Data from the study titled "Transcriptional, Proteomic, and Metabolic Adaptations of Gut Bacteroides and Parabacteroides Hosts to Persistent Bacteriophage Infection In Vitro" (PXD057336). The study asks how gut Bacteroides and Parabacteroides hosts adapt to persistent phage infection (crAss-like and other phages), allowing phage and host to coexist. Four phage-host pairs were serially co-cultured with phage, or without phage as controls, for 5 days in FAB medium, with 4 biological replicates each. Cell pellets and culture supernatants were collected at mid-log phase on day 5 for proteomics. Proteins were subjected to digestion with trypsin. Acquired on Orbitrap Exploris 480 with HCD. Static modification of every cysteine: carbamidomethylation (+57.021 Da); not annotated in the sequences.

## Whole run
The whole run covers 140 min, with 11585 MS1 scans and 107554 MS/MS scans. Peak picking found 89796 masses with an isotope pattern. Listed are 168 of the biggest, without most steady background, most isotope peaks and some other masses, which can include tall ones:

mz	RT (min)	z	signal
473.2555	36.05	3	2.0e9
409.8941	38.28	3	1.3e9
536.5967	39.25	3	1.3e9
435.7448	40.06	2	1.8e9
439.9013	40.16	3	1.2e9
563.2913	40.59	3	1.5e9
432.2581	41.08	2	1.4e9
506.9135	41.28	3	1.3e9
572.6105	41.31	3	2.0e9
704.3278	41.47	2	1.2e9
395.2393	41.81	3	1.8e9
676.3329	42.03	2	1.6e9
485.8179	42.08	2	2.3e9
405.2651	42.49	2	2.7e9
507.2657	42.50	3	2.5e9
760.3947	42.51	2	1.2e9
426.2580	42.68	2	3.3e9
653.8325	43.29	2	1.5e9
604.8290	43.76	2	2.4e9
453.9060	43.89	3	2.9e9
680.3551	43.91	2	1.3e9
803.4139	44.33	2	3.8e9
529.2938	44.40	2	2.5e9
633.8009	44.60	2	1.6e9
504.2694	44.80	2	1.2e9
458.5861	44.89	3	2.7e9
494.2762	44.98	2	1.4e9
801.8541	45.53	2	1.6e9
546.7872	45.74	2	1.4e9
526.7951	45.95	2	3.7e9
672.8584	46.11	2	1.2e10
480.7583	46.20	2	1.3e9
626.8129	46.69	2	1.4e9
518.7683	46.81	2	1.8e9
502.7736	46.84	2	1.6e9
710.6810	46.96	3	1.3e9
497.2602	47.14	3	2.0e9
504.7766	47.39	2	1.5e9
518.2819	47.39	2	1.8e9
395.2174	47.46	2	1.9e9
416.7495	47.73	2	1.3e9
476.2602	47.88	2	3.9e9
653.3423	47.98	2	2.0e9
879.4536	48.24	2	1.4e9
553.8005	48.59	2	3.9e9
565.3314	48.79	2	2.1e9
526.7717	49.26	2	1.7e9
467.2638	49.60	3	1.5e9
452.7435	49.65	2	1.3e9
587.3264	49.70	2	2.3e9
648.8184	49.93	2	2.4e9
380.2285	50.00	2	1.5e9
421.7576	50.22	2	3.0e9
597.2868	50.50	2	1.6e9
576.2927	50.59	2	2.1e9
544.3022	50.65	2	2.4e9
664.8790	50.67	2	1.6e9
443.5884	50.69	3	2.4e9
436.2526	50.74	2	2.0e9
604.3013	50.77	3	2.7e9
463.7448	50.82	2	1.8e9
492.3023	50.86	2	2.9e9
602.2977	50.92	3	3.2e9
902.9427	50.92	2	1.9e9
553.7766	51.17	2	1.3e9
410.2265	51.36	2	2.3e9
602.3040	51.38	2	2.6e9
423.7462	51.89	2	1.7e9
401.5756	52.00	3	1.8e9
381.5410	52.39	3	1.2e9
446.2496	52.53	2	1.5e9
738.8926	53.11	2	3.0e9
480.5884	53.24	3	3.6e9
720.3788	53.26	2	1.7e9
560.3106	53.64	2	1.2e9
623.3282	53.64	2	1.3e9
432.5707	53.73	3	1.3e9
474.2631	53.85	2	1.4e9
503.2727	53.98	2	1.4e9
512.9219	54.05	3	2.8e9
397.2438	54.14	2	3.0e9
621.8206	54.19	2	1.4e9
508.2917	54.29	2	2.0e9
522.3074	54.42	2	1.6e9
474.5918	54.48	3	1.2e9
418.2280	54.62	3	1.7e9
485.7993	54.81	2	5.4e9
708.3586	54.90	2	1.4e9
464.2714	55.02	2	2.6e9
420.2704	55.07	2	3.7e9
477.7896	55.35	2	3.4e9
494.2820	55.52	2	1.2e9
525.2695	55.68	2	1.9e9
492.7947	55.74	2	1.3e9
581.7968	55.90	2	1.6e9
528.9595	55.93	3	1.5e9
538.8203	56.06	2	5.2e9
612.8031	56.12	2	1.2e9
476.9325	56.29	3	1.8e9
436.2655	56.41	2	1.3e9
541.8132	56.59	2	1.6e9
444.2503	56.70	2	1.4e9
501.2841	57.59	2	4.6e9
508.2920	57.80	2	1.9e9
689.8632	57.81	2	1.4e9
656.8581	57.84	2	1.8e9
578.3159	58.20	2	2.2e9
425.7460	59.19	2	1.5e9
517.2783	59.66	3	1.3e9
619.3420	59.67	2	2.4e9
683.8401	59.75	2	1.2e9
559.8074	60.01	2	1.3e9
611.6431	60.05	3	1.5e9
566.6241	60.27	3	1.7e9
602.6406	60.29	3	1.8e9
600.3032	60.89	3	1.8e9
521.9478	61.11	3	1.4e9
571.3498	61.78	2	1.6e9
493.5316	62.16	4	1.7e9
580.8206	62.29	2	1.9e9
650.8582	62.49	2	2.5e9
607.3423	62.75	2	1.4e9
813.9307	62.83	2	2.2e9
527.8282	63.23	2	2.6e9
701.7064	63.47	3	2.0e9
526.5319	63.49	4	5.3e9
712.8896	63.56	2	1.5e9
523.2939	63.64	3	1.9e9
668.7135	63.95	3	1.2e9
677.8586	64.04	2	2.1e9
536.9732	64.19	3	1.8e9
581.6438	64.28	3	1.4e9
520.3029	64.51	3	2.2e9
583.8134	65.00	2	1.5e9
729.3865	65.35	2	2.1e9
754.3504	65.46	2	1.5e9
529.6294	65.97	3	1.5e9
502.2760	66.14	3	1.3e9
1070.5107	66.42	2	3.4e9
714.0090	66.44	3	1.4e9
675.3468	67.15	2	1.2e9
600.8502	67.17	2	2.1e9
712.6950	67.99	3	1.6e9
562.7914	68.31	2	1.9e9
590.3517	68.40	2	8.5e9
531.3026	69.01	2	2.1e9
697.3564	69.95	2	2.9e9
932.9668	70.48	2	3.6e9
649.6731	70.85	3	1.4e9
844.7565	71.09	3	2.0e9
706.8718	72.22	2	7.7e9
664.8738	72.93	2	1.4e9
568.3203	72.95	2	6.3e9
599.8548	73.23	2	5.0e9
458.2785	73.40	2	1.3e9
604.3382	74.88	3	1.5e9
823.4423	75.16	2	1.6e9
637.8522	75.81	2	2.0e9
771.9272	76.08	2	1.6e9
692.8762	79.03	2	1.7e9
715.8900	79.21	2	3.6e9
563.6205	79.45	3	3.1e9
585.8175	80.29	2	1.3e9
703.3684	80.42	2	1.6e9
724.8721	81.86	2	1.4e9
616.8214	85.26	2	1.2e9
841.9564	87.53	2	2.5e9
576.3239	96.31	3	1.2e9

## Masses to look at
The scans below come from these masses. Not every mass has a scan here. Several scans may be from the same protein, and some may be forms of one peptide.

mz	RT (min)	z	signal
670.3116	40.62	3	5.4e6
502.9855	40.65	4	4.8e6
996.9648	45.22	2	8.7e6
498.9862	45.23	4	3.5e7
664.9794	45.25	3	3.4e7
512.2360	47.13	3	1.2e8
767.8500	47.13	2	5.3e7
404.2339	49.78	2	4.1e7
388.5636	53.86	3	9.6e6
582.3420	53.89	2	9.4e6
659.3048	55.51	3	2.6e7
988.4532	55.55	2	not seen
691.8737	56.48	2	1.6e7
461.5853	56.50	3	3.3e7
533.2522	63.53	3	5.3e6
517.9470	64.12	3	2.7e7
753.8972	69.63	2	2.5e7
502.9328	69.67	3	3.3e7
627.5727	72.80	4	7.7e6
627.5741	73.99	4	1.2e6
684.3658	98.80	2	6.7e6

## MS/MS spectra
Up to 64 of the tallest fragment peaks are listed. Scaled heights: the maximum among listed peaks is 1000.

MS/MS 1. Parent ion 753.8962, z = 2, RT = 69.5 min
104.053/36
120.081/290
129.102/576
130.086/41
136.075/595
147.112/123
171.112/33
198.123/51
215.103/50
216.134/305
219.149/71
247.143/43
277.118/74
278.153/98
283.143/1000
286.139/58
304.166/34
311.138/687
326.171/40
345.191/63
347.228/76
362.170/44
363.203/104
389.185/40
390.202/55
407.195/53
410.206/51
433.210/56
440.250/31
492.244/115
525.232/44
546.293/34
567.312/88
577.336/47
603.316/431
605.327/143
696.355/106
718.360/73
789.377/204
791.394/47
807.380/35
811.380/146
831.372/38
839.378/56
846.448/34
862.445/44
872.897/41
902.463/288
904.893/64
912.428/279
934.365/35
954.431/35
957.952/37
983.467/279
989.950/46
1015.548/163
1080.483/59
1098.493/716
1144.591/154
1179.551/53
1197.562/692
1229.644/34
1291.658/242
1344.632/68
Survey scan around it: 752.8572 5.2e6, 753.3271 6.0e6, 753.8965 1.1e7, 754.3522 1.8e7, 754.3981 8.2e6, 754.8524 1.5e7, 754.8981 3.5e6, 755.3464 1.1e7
Fragment matches:
y1	147.112
y2	278.153
y3	407.195
y5	603.316
y7	789.377
y8	902.463
y9	1015.548
y10	1144.591
y11	1291.658
b2	216.134
b3	363.203
b4	492.244
b5	605.327
b11	1229.644
y1-18	129.102
y1-17	130.086
y3-18	389.185
b2-18	198.123
b3-18	345.191
a5	577.336
int(PVE)	326.171
int(FEI)	390.202
Imm-M	104.053
Imm-F	120.081
Match: SKFEIIADPVEMK, probability 99%
Probable second peptide in the scan: YFVDATDEGYTVK (2+), giving b2 311.138, y3 347.228, b3 410.206, b4 525.232, y5 567.312, y6 696.355, y7 811.380, y8 912.428, y9 983.467, y10 1098.493, y11 1197.562, y12 1344.632

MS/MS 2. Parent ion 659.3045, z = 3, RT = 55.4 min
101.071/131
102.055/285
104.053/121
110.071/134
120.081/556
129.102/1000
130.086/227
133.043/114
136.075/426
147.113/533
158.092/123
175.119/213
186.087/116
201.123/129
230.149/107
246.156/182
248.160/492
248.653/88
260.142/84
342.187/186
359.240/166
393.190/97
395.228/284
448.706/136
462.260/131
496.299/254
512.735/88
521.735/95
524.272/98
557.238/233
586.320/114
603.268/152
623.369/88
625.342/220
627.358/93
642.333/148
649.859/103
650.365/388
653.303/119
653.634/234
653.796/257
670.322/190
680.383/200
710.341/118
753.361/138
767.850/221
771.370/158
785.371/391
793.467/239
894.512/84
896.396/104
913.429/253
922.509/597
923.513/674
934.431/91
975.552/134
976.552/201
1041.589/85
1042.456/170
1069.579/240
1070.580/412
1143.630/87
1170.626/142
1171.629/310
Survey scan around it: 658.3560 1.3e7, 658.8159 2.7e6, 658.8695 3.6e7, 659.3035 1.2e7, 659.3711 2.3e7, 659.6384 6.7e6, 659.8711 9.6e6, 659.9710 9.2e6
Fragment matches:
y1	175.119
y2	246.156
y3	359.240
y4	496.299
y4(2+)	248.653
y5	625.342
y6	785.371
y6(2+)	393.190
y7	913.429
y8(2+)	521.735
y9(2+)	603.268
y10(2+)	653.796
y11(2+)	710.341
y12(2+)	767.850
b5	557.238
b6	670.322
b7	771.370
b8	934.431
y1-17	158.092
y7-17	896.396
y7-17(2+)	448.706
y8-18(2+)	512.735
b7-18	753.361
p-18(3+)	653.303
p-17(3+)	653.634
Imm-Q	101.071
Imm-E	102.055
Imm-M	104.053
Imm-H	110.071
Imm-C(cam)	133.043
Imm-Y	136.075
Match: [Gln->pyro-Glu]-QAMKDITYEQCEHLAR, probability 99%
Probable second peptide in the scan: NARPALGIEFTK (2+), giving y1 147.113, b2 186.087, y2 248.160, b3 342.187, y3 395.228, y4 524.272, b7 680.383, b8 793.467, b9 922.509, y9 975.552, b10 1069.579, b11 1170.626

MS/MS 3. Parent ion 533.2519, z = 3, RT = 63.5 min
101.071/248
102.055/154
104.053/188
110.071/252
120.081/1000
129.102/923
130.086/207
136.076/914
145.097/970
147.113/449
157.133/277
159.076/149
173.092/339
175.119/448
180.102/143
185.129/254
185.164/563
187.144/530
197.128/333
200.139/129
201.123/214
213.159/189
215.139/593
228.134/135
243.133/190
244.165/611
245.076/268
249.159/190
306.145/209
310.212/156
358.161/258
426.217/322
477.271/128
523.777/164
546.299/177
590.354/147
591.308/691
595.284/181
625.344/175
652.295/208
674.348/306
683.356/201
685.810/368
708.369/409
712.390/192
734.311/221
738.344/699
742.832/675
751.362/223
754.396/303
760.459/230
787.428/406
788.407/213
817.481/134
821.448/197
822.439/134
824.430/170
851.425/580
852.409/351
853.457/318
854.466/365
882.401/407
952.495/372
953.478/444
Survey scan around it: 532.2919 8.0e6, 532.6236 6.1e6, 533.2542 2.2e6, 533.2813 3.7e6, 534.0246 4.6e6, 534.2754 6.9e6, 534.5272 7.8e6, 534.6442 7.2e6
Fragment matches:
y1	175.119
y10(2+)	685.810
y11(2+)	742.832
b2	228.134
y11-17(2+)	734.311
a2	200.139
Imm-E	102.055
Imm-M	104.053
Imm-Y	136.076
Match: INTDRYWDEMVR, probability 90%

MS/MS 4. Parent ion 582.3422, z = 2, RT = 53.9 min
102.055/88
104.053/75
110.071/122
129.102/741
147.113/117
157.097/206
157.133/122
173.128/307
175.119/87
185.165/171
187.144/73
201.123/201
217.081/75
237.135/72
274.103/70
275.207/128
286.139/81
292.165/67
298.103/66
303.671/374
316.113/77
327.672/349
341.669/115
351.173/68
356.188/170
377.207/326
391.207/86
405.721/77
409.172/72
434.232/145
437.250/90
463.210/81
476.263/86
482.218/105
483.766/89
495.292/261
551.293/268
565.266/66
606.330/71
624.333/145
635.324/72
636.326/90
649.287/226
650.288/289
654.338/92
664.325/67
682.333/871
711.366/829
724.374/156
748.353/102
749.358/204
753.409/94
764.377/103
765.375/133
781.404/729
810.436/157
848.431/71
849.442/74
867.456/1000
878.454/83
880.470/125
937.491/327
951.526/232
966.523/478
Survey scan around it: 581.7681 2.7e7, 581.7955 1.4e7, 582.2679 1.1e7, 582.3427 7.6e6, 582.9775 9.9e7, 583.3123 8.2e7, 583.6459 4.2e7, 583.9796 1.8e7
Fragment matches:
y1	175.119
y6(2+)	391.207
y8	951.526
y8(2+)	476.263
b9(2+)	495.292
a2	185.165
Match: VIGIYDKLSR, probability 85%
Probable second peptide in the scan: SLVHNMVVGVSEGYKK (3+), giving y1 147.113, b2 201.123, y2 275.207, b4 437.250, b5 551.293, y5 624.333, b6 682.333, y6 711.366, b7 781.404, y7 810.436, y8 867.456, b8 880.470, b9 937.491, y9 966.523

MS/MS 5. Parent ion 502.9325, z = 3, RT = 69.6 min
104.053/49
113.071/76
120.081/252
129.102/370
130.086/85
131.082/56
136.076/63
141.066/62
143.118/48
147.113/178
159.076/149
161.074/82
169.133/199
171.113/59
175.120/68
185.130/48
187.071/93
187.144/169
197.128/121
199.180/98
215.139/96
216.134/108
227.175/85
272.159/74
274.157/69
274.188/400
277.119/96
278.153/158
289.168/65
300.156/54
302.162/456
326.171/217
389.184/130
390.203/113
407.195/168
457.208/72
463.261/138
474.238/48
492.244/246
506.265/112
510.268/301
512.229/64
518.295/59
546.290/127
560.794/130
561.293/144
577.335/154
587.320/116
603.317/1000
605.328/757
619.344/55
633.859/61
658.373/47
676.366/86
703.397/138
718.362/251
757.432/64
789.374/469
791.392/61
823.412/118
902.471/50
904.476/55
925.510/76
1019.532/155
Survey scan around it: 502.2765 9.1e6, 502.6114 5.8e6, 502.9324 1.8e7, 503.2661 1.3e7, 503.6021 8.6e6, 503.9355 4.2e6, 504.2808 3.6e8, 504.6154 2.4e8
The same neutral mass as scan 1, in a different charge state and at about the same time. Recurring here: that scan's b4, b5, y1, y2, y3, y5, y7 and y8.
Fragment matches:
y1	147.113
y2	278.153
y3	407.195
y4	506.265
y5	603.317
y5(2+)	302.162
y7	789.374
y8	902.471
b2	216.134
b4	492.244
b5	605.328
b8	904.476
y1-18	129.102
y1-17	130.086
y3-18	389.184
b4-18	474.238
b5-18	587.320
a5	577.335
int(AD-28)	159.076
int(PV-28)	169.133
int(IA)	185.130
int(AD)	187.071
int(PV)	197.128
int(II-28)	199.180
int(II)	227.175
int(FE)	277.119
int(IAD)	300.156
int(PVE)	326.171
int(FEI)	390.203
int(PVEM)	457.208
int(KFEI)	518.295
Imm-M	104.053
Imm-F	120.081
Match: SKFEIIADPVEMK, probability 99%

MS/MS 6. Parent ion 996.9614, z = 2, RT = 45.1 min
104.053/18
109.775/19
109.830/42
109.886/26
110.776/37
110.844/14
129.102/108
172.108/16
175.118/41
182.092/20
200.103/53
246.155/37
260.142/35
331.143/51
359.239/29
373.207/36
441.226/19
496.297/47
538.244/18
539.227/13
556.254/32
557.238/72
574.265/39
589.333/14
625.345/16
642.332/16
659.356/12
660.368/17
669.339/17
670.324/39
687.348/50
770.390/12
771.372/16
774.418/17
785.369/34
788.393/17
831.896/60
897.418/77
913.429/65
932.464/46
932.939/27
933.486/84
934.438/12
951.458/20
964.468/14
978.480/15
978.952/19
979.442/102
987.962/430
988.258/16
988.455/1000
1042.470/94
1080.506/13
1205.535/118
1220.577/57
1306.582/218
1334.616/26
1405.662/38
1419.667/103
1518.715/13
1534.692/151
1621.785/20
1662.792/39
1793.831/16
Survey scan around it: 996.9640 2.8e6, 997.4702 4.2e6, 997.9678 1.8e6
Against scan 2, the neutral mass is about 17.02 Da heavier. The peaks in common include that scan's y1, y2, y3, y4, y5, y6 and y7. Shifted by that mass: that scan's b5 to 574.265, b6 to 687.348, b7 to 788.393, b8 to 951.458.
Fragment matches:
y1	175.118
y2	246.155
y3	359.239
y4	496.297
y5	625.345
y6	785.369
y7	913.429
y8	1042.470
y9	1205.535
y10	1306.582
y11	1419.667
y12	1534.692
y13	1662.792
y13(2+)	831.896
y14	1793.831
y14(2+)	897.418
y15(2+)	932.939
b2	200.103
b3	331.143
b5	574.265
b6	687.348
b7	788.393
b8	951.458
b9	1080.506
b2-18	182.092
b4-18	441.226
b5-18	556.254
b5-17	557.238
b6-18	669.339
b6-17	670.324
b7-18	770.390
b7-17	771.372
b8-17	934.438
a2	172.108
a6	659.356
p-18(2+)	987.962
p-17(2+)	988.455
int(MK)	260.142
Imm-M	104.053
Match: QAMKDITYEQCEHLAR, probability 99%
Probable second peptide in the scan: AKEFIANPYNDETKPEK (2+), giving y3 373.207, b5 589.333, b6 660.368, b7 774.418, y10 1220.577, y11 1334.616, y12 1405.662, b14 1621.785

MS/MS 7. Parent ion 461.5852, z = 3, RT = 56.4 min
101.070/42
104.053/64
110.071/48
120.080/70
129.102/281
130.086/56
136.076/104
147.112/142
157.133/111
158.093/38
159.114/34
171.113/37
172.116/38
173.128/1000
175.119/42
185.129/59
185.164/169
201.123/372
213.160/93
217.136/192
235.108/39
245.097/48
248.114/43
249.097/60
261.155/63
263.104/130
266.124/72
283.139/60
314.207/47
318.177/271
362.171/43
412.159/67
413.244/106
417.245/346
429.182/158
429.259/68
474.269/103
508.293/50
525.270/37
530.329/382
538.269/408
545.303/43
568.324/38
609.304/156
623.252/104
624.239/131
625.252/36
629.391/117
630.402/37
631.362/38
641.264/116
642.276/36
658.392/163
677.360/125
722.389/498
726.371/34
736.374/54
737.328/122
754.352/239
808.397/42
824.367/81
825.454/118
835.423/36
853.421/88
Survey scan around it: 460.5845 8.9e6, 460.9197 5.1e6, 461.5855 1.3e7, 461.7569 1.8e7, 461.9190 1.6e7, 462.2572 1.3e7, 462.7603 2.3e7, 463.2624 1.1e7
Fragment matches:
y1	147.112
y2	261.155
y3	318.177
y4	417.245
y5	530.329
y8(2+)	429.259
b2	266.124
b5	641.264
b6	754.352
b7	853.421
y1-18	129.102
y1-17	130.086
b2-18	248.114
b2-17	249.097
b3-17	412.159
b5-18	623.252
b5-17	624.239
b6-17	737.328
a1	101.070
Imm-H	110.071
Imm-Y	136.076
Match: QHYPDIVIVGNK, probability 99%
Probable second peptide in the scan: TVLAPM[Oxidation]FK (2+), giving b2 201.123, b3 314.207, y4 538.269, y5 609.304, y6 722.389

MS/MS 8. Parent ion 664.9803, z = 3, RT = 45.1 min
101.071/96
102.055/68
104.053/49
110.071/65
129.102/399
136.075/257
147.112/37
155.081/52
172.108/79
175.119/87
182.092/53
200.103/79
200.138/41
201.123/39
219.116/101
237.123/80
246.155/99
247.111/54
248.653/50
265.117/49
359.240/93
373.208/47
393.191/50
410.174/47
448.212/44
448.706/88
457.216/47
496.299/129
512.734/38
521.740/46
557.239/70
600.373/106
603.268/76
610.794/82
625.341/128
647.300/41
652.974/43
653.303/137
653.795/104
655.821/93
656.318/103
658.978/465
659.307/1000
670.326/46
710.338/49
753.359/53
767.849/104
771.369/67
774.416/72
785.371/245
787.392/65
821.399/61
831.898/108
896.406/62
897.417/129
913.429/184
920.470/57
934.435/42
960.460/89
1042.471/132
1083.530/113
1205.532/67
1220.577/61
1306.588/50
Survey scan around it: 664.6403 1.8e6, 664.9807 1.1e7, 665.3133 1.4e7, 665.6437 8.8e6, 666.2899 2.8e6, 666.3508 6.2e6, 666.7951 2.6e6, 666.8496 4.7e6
Same neutral mass as scan 6, in a different charge state and at about the same time. Recurring here: that scan's y5, y6, y7, y8, y9, y10, y13(2+) and y14(2+).
Fragment matches:
y1	175.119
y2	246.155
y3	359.240
y4	496.299
y4(2+)	248.653
y5	625.341
y6	785.371
y6(2+)	393.191
y7	913.429
y7(2+)	457.216
y8	1042.471
y8(2+)	521.740
y9	1205.532
y9(2+)	603.268
y10	1306.588
y10(2+)	653.795
y11(2+)	710.338
y12(2+)	767.849
y13(2+)	831.898
y14(2+)	897.417
b2	200.103
y7-17	896.406
y7-18(2+)	448.212
y7-17(2+)	448.706
y8-18(2+)	512.734
b2-18	182.092
b5-17	557.239
b6-17	670.326
b7-17	771.369
b8-17	934.435
a1	101.071
a2	172.108
p-18(3+)	658.978
p-17(3+)	659.307
int(TY-28)	237.123
int(TY)	265.117
Imm-E	102.055
Imm-M	104.053
Imm-H	110.071
Imm-Y	136.075
Match: QAMKDITYEQCEHLAR, probability 99%
Probable second peptide in the scan: AKEFIANPYNDETKPEK (3+), giving y1 147.112, b2 200.138, y3 373.208, b7 774.416, y8 960.460, y10 1220.577

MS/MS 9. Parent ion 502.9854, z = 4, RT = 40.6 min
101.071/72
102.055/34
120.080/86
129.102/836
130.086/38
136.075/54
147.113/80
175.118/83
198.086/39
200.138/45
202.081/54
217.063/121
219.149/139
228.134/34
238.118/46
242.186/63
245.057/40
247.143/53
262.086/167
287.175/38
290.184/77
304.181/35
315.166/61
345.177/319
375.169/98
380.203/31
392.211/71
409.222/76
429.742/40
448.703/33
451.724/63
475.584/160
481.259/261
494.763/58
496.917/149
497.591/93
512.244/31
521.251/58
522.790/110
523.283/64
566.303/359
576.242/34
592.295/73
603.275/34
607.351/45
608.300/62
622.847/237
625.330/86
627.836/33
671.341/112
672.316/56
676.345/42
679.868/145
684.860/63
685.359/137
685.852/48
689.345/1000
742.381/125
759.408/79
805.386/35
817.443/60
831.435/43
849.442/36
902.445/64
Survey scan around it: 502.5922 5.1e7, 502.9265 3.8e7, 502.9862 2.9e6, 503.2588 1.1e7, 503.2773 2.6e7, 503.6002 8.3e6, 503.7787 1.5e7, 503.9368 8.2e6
Against scan 8, this peptide measures about 15.99 Da heavier. Recurring here: that scan's y1, y5 and y9(2+).
Fragment matches:
y1	175.118
y5	625.330
y9(2+)	603.275
y12(3+)	512.244
b4(2+)	238.118
y7-17(2+)	448.703
a1	101.071
Imm-E	102.055
Imm-Y	136.075
Match: QAM[Oxidation]KDITYEQCEHLAR, probability 90%
Probable second peptide in the scan: M[Oxidation]NLSNLKPAEGSTK (3+), giving y1 147.113, b2 262.086, b3 375.169, y4 392.211, y5 521.251, b5 576.242, y6 592.295, y7 689.345, y8 817.443

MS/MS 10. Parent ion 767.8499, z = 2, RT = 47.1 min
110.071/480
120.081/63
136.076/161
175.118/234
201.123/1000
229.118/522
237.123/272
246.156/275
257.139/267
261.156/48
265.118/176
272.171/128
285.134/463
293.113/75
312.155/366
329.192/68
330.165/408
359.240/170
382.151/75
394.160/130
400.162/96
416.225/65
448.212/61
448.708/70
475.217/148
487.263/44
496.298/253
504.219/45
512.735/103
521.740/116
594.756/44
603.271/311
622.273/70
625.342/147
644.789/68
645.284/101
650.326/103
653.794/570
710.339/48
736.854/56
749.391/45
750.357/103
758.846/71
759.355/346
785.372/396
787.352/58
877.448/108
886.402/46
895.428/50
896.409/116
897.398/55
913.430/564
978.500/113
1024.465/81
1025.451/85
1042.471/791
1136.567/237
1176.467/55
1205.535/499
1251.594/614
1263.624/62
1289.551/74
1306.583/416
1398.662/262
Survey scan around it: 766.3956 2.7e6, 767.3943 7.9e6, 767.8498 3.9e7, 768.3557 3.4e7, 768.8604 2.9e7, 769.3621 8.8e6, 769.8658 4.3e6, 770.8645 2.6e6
Against scan 6, this peptide measures about 458.22 Da lighter. Recurring here: scan 6's y3, y4, y5, y6, y7, y8, y9 and y10. Shifted by that mass: that scan's b6 to 229.118 (b2 here), b7 to 330.165 (b3 here), b9 to 622.273 (b5 here).
Fragment matches:
y1	175.118
y2	246.156
y3	359.240
y4	496.298
y5	625.342
y6	785.372
y7	913.430
y8	1042.471
y8(2+)	521.740
y9	1205.535
y9(2+)	603.271
y10	1306.583
y10(2+)	653.794
y11(2+)	710.339
b2	229.118
b3	330.165
b5	622.273
b9	1176.467
b10	1289.551
y7-17	896.409
y7-18(2+)	448.212
y7-17(2+)	448.708
y8-18	1024.465
y8-17	1025.451
y8-18(2+)	512.735
y9-17(2+)	594.756
y10-18(2+)	644.789
b3-18	312.155
b4-18	475.217
a2	201.123
p-18(2+)	758.846
int(TY-28)	237.123
int(TY)	265.118
int(YE)	293.113
int(TYE)	394.160
Imm-H	110.071
Imm-Y	136.076
y10-18(2+)+i	645.284
Match: DITYEQCEHLAR, probability 99%
Probable second peptide in the scan: HFDGTTGAVYASPGR (2+), giving b2 285.134, y3 329.192, b3 400.162, y4 416.225, y5 487.263, y6 650.326, y7 749.391, y9 877.448, b9 886.402, y10 978.500, y12 1136.567, y13 1251.594, y14 1398.662

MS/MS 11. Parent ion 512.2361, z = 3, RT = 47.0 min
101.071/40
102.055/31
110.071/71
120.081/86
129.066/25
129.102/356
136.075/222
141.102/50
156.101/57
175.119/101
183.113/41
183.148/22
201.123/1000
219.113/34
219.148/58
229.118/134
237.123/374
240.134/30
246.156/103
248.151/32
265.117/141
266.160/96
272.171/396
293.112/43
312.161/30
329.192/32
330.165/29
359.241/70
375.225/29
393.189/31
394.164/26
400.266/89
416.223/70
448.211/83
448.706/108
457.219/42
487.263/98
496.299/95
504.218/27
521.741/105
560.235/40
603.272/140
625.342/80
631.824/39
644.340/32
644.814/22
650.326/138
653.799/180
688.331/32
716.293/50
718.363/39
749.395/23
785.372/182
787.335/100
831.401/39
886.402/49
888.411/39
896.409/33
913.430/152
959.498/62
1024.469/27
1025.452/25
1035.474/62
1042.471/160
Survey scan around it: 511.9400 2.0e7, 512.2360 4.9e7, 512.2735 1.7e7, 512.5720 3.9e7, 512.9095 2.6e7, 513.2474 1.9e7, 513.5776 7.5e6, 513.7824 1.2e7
The same neutral mass as scan 10, at another charge and at about the same time. Shared peaks include scan 10's y4, y5, y6, y7, y8, y8(2+), y9(2+) and y10(2+).
Fragment matches:
y1	175.119
y2	246.156
y3	359.241
y4	496.299
y5	625.342
y6	785.372
y6(2+)	393.189
y7	913.430
y7(2+)	457.219
y8	1042.471
y8(2+)	521.741
y9(2+)	603.272
y10(2+)	653.799
b2	229.118
b3	330.165
y7-17	896.409
y7-18(2+)	448.211
y7-17(2+)	448.706
y8-18	1024.469
y8-17	1025.452
a2	201.123
int(TY-28)	237.123
int(TY)	265.117
int(YE)	293.112
int(TYE)	394.164
Imm-Q	101.071
Imm-E	102.055
Imm-H	110.071
Imm-Y	136.075
Match: DITYEQCEHLAR, probability 99%
Probable second peptide in the scan: HFDGTTGAVYASPGR (3+), giving y3 329.192, y4 416.223, y5 487.263, y6 650.326, y7 749.395, b8 787.335, b9 886.402

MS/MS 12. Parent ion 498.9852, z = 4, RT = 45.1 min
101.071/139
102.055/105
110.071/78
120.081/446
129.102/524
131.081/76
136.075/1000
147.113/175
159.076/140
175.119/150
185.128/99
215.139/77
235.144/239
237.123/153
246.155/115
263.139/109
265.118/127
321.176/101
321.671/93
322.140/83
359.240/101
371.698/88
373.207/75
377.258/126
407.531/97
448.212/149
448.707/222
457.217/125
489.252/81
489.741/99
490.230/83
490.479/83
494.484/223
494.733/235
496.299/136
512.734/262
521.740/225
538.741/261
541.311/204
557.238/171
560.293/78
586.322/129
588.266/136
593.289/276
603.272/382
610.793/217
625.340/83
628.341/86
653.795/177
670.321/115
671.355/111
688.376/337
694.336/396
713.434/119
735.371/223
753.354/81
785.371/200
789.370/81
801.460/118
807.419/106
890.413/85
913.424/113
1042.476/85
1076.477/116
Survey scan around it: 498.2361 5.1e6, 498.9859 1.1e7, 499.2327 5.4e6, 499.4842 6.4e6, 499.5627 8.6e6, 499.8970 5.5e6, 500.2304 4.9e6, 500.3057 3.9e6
Same neutral mass as scan 6, at another charge and at about the same time. Recurring here: that scan's y1, y2, y3, y4, y5, y6, y7 and y8.
Fragment matches:
y1	175.119
y2	246.155
y3	359.240
y4	496.299
y5	625.340
y6	785.371
y7	913.424
y7(2+)	457.217
y8	1042.476
y8(2+)	521.740
y9(2+)	603.272
y10(2+)	653.795
y7-18(2+)	448.212
y7-17(2+)	448.707
y8-18(2+)	512.734
b5-17	557.238
b6-17	670.321
a1	101.071
p-18(4+)	494.484
p-17(4+)	494.733
int(LA)	185.128
int(IT)	215.139
int(TY-28)	237.123
int(TY)	265.118
Imm-E	102.055
Imm-H	110.071
Imm-Y	136.075
Match: QAMKDITYEQCEHLAR, probability 99%
Probable second peptide in the scan: TGYVGETNDFTHR (3+), giving b2 159.076, b3 322.140, y4 560.293, y7 890.413, y9 1076.477

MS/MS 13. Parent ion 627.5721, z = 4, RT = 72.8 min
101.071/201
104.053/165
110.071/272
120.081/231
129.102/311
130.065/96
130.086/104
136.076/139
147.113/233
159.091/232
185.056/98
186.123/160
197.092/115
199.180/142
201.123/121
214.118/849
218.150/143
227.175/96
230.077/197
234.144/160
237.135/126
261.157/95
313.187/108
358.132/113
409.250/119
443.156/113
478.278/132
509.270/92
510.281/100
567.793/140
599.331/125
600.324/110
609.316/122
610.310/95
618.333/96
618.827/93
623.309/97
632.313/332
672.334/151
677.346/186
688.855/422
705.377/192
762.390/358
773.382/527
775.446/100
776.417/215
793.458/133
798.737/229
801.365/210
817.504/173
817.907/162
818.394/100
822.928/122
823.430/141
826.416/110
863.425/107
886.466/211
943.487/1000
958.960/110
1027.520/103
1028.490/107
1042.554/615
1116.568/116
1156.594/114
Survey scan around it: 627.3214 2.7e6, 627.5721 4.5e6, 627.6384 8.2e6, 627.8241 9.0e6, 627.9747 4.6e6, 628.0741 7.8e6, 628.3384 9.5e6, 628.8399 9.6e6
Fragment matches:
y1	147.113
y2	234.144
y6	677.346
y7	863.425
y10	1116.568
y14(2+)	801.365
y17(2+)	958.960
y22(3+)	798.737
b5	478.278
b8	793.458
b16(2+)	822.928
y1-18	129.102
y1-17	130.086
b8-18	775.446
b12-18(2+)	618.827
p-17(4+)	623.309
Imm-H	110.071
Imm-W	159.091
b16(2+)+i	823.430
Match: LGGLHITTICSTHGPVWTDNISK, probability 99%
Probable second peptide in the scan: VNVGLTYTFGGK (2+), giving b2 214.118, y3 261.157, b3 313.187, y5 509.270, y6 672.334, y7 773.382, y8 886.466, y9 943.487, y10 1042.554, y11 1156.594

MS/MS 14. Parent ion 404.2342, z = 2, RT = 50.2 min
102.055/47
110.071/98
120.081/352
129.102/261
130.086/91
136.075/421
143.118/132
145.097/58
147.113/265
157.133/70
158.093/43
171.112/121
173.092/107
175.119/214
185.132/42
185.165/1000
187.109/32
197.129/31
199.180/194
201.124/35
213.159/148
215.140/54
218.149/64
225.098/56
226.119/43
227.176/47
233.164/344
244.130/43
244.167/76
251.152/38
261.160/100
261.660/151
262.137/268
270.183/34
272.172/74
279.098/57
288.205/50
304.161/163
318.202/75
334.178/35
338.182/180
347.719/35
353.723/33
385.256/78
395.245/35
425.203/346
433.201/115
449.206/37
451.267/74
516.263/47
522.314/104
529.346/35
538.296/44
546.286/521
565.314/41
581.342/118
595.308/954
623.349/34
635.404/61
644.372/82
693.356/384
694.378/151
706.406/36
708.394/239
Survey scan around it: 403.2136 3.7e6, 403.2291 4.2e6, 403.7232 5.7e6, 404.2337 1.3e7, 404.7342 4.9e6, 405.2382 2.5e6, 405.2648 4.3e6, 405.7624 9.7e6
Fragment matches:
y1	147.113
y2	262.137
y3	425.203
y5	595.308
y6	708.394
b2	213.159
b3	270.183
y1-18	129.102
y1-17	130.086
y2-18	244.130
a2	185.165
int(IG-28)	143.118
int(IG)	171.112
int(YD)	279.098
int(GIY)	334.178
int(GIYD)	449.206
Imm-Y	136.075
Match: VIGIYDK, probability 99%

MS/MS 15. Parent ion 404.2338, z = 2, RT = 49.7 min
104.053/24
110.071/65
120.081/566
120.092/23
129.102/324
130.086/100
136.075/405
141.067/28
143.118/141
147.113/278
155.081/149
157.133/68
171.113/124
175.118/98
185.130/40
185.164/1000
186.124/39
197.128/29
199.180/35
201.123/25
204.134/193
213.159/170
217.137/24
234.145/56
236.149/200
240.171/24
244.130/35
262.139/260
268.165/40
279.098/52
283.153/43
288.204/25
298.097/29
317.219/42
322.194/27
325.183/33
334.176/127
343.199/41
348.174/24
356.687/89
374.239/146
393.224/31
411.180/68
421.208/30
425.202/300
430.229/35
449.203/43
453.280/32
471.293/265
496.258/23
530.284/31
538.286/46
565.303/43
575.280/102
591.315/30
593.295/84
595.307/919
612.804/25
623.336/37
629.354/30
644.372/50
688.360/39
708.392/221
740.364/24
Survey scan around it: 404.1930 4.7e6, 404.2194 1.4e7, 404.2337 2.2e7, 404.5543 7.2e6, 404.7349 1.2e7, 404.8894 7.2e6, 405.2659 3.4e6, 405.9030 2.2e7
The same precursor as scan 14 and at about the same time. Shared peaks include that scan's b2, y1, y2, y3, y5 and y6.
Fragment matches:
y1	147.113
y2	262.139
y3	425.202
y4	538.286
y5	595.307
y6	708.392
b2	213.159
y1-18	129.102
y1-17	130.086
y2-18	244.130
a2	185.164
int(IG-28)	143.118
int(IG)	171.113
int(YD)	279.098
int(GIY)	334.176
int(GIYD)	449.203
Imm-Y	136.075
Match: VIGIYDK, probability 99%
Probable second peptide in the scan: ATKEYFPGIGK (3+), giving y2 204.134, y3 317.219, y4 374.239, b4 430.229, y5 471.293, b5 593.295, b6 740.364

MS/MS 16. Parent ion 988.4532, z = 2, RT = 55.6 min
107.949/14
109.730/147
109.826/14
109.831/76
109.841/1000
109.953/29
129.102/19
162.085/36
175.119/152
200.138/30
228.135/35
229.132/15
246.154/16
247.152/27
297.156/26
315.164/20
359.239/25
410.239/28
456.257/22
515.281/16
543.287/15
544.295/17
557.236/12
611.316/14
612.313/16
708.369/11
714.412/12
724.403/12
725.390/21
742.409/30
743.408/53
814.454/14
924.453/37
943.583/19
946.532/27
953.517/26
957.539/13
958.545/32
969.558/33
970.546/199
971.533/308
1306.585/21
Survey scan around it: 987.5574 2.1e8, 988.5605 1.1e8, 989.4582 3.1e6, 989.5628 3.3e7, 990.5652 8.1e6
Same neutral mass as scan 2, at another charge and at about the same time. Shared peaks include that scan's b5, y1, y2 and y3.
Fragment matches:
y1	175.119
y2	246.154
y3	359.239
y10	1306.585
b5	557.236
y2-17	229.132
Match: [Gln->pyro-Glu]-QAMKDITYEQCEHLAR, probability 90%

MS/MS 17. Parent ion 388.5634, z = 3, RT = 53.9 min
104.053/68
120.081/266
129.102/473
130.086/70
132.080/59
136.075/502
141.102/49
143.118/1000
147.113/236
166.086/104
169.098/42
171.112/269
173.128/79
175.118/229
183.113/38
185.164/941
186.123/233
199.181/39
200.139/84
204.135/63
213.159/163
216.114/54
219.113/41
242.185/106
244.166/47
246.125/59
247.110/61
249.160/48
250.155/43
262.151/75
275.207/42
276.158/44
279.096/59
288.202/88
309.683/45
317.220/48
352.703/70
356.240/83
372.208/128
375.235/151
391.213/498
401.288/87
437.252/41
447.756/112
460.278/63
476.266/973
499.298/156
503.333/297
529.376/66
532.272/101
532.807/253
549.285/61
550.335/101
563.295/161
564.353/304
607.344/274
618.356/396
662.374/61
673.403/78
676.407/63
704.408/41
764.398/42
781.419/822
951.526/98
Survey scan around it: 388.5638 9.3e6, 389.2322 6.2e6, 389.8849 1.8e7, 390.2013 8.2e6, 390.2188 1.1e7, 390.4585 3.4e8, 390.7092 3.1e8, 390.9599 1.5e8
Same neutral mass as scan 4, in a different charge state and at about the same time. Recurring here: scan 4's y1, y6(2+), y8 and y8(2+).
Fragment matches:
y1	175.118
y2	262.151
y3	375.235
y4	503.333
y5	618.356
y5(2+)	309.683
y6	781.419
y6(2+)	391.213
y7(2+)	447.756
y8	951.526
y8(2+)	476.266
y9(2+)	532.807
b2	213.159
y6-17	764.398
a2	185.164
a3	242.185
int(IG-28)	143.118
int(IG)	171.112
int(YD)	279.096
Imm-Y	136.075
Match: VIGIYDKLSR, probability 99%

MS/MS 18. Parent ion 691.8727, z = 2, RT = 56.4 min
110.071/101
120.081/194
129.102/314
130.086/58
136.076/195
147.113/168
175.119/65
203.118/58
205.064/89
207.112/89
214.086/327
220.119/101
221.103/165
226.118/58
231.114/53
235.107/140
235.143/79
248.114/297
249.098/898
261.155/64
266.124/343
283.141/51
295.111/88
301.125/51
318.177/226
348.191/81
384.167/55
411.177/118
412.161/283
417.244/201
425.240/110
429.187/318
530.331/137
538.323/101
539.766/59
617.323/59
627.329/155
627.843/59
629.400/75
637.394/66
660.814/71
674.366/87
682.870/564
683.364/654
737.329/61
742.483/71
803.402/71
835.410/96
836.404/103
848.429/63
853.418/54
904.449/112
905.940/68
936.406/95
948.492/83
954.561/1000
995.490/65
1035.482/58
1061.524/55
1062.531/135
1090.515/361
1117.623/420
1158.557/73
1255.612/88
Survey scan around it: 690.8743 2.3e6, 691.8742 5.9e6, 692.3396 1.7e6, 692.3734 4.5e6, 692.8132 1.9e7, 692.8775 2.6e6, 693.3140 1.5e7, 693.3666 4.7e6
The same neutral mass as scan 7, in a different charge state and at about the same time. Shared peaks include that scan's b2, b7, y1, y2, y3, y4 and y5.
Fragment matches:
y1	147.113
y2	261.155
y3	318.177
y4	417.244
y5	530.331
y6	629.400
y7	742.483
y9	954.561
y10	1117.623
y11(2+)	627.843
b2	266.124
b3	429.187
b7	853.418
y1-18	129.102
y1-17	130.086
b2-18	248.114
b2-17	249.098
b3-18	411.177
b3-17	412.161
b6-17	737.329
b7-18	835.410
b8-18	948.492
p-18(2+)	682.870
p-17(2+)	683.364
int(PDIV)	425.240
int(PDIVI)	538.323
int(PDIVIV)	637.394
Imm-H	110.071
Imm-Y	136.076
Match: QHYPDIVIVGNK, probability 99%
Probable second peptide in the scan: FM[Oxidation]GETWDQVQK (2+), giving b2 295.111, y5 617.323, y6 803.402, y7 904.449, y9 1090.515

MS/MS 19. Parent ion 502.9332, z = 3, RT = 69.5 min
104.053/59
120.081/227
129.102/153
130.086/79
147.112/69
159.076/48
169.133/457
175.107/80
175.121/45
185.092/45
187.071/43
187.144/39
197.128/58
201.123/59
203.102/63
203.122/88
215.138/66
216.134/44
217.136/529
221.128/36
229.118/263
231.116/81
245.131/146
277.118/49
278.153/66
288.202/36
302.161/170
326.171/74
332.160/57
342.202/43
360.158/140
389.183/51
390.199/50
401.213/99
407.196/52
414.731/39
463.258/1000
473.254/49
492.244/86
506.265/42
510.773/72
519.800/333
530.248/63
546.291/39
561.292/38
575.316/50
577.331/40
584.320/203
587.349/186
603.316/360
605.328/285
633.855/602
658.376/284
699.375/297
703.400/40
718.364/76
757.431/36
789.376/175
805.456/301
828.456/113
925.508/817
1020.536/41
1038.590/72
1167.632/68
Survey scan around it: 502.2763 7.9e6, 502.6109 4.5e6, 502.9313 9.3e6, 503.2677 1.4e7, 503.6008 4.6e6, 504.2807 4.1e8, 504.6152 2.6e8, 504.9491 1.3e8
Same neutral mass as scan 1, in a different charge state and at about the same time. The peaks in common include that scan's b2, b4, b5, y1, y2, y3, y5 and y7.
Fragment matches:
y1	147.112
y2	278.153
y3	407.196
y4	506.265
y5	603.316
y5(2+)	302.161
y7	789.376
b2	216.134
b4	492.244
b5	605.328
y1-18	129.102
y1-17	130.086
y3-18	389.183
a5	577.331
Imm-M	104.053
Imm-F	120.081
Match: SKFEIIADPVEMK, probability 99%

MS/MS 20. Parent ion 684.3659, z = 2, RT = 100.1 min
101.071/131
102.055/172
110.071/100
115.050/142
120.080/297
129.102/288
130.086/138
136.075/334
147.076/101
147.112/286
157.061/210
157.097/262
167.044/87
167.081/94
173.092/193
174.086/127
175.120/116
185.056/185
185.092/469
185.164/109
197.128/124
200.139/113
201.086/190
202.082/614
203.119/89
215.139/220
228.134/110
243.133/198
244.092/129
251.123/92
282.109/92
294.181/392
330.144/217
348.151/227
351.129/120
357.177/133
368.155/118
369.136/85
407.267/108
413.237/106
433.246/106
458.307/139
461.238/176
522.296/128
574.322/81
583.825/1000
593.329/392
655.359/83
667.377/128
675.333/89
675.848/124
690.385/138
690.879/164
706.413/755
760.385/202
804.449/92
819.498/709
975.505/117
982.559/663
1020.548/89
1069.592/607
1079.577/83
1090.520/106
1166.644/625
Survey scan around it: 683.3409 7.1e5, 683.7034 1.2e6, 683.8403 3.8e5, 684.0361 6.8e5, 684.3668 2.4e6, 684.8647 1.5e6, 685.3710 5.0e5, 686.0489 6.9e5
Fragment matches:
y1	147.112
y2	294.181
y3	407.267
y4	522.296
y5	593.329
y6	706.413
y7	819.498
y8	982.559
y9	1069.592
y10	1166.644
y10(2+)	583.825
b2	202.082
y1-18	129.102
y1-17	130.086
b2-17	185.056
b3-17	282.109
b4-18	368.155
a2	174.086
p-17(2+)	675.848
int(PS-28)	157.097
int(PS-18)	167.081
int(PS)	185.092
int(IIAD)	413.237
int(PSYI)	461.238
int(PSYII)	574.322
Imm-F	120.080
Imm-Y	136.075
Match: SNPSYIIADIFK, probability 99%

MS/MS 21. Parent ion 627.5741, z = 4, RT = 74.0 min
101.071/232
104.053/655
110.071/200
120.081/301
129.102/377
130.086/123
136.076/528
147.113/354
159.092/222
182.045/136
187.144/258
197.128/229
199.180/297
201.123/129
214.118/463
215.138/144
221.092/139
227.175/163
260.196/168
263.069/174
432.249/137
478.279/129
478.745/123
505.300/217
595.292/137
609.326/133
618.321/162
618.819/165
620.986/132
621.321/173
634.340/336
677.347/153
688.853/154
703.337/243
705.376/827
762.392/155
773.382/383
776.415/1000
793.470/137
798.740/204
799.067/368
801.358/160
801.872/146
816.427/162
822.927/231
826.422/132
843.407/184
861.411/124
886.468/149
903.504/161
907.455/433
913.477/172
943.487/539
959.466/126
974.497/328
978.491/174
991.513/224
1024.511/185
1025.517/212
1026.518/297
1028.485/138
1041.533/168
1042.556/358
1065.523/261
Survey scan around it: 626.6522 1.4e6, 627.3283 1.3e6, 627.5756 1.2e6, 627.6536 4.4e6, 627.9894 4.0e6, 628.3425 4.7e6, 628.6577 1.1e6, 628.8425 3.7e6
Same precursor as scan 13. The peaks in common include scan 13's b5, b8, b16(2+), y1, y6, y14(2+) and y22(3+).
Fragment matches:
y1	147.113
y6	677.347
y14(2+)	801.358
y22(3+)	798.740
b5	478.279
b8	793.470
b15(2+)	773.382
b16(2+)	822.927
y1-18	129.102
y1-17	130.086
y9-18	1041.533
y11-18(2+)	618.321
b12-18(2+)	618.819
Imm-H	110.071
Imm-W	159.092
Match: LGGLHITTICSTHGPVWTDNISK, probability 90%
Probable second peptide in the scan: MNKSELISAMAAESGLTK (3+), giving y5 505.300, y6 634.340, y7 705.376, y8 776.415, b7 816.427, y9 907.455, b9 974.497, y10 978.491, y11 1065.523

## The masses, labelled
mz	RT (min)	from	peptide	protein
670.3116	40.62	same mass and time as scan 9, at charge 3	QAM[Oxidation]KDITYEQCEHLAR	FprA family A-type flavoprotein (A0A415N8N2)
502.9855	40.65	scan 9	QAM[Oxidation]KDITYEQCEHLAR	FprA family A-type flavoprotein (A0A415N8N2)
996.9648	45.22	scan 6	QAMKDITYEQCEHLAR	FprA family A-type flavoprotein (A0A415N8N2)
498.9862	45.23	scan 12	QAMKDITYEQCEHLAR	FprA family A-type flavoprotein (A0A415N8N2)
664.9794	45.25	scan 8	QAMKDITYEQCEHLAR	FprA family A-type flavoprotein (A0A415N8N2)
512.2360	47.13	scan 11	DITYEQCEHLAR	FprA family A-type flavoprotein (A0A415N8N2)
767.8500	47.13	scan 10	DITYEQCEHLAR	FprA family A-type flavoprotein (A0A415N8N2)
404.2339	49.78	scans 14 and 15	VIGIYDK	FprA family A-type flavoprotein (A0A415N8N2)
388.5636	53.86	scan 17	VIGIYDKLSR	FprA family A-type flavoprotein (A0A415N8N2)
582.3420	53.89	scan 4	VIGIYDKLSR	FprA family A-type flavoprotein (A0A415N8N2)
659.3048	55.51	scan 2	[Gln->pyro-Glu]-QAMKDITYEQCEHLAR	FprA family A-type flavoprotein (A0A415N8N2)
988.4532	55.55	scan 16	[Gln->pyro-Glu]-QAMKDITYEQCEHLAR	FprA family A-type flavoprotein (A0A415N8N2)
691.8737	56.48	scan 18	QHYPDIVIVGNK	FprA family A-type flavoprotein (A0A415N8N2)
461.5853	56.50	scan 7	QHYPDIVIVGNK	FprA family A-type flavoprotein (A0A415N8N2)
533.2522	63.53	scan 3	INTDRYWDEMVR	FprA family A-type flavoprotein (A0A415N8N2)
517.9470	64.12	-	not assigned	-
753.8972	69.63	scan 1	SKFEIIADPVEMK	FprA family A-type flavoprotein (A0A415N8N2)
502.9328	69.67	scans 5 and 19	SKFEIIADPVEMK	FprA family A-type flavoprotein (A0A415N8N2)
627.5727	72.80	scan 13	LGGLHITTICSTHGPVWTDNISK	FprA family A-type flavoprotein (A0A415N8N2)
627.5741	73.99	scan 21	LGGLHITTICSTHGPVWTDNISK	FprA family A-type flavoprotein (A0A415N8N2)
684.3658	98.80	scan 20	SNPSYIIADIFK	FprA family A-type flavoprotein (A0A415N8N2)

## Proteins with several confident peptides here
- Scans 1, 2, 3, 4, 5, 6, 7, 8, 9, 10, 11, 12, 13, 14, 15, 16, 17, 18, 19, 20 and 21: 9 peptides of FprA family A-type flavoprotein (DW712_10225, A0A415N8N2, Bacteroides intestinalis). These scans cover residues 94-105, 182-193, 213-245, 290-301 and 360-388 of its 399 residues.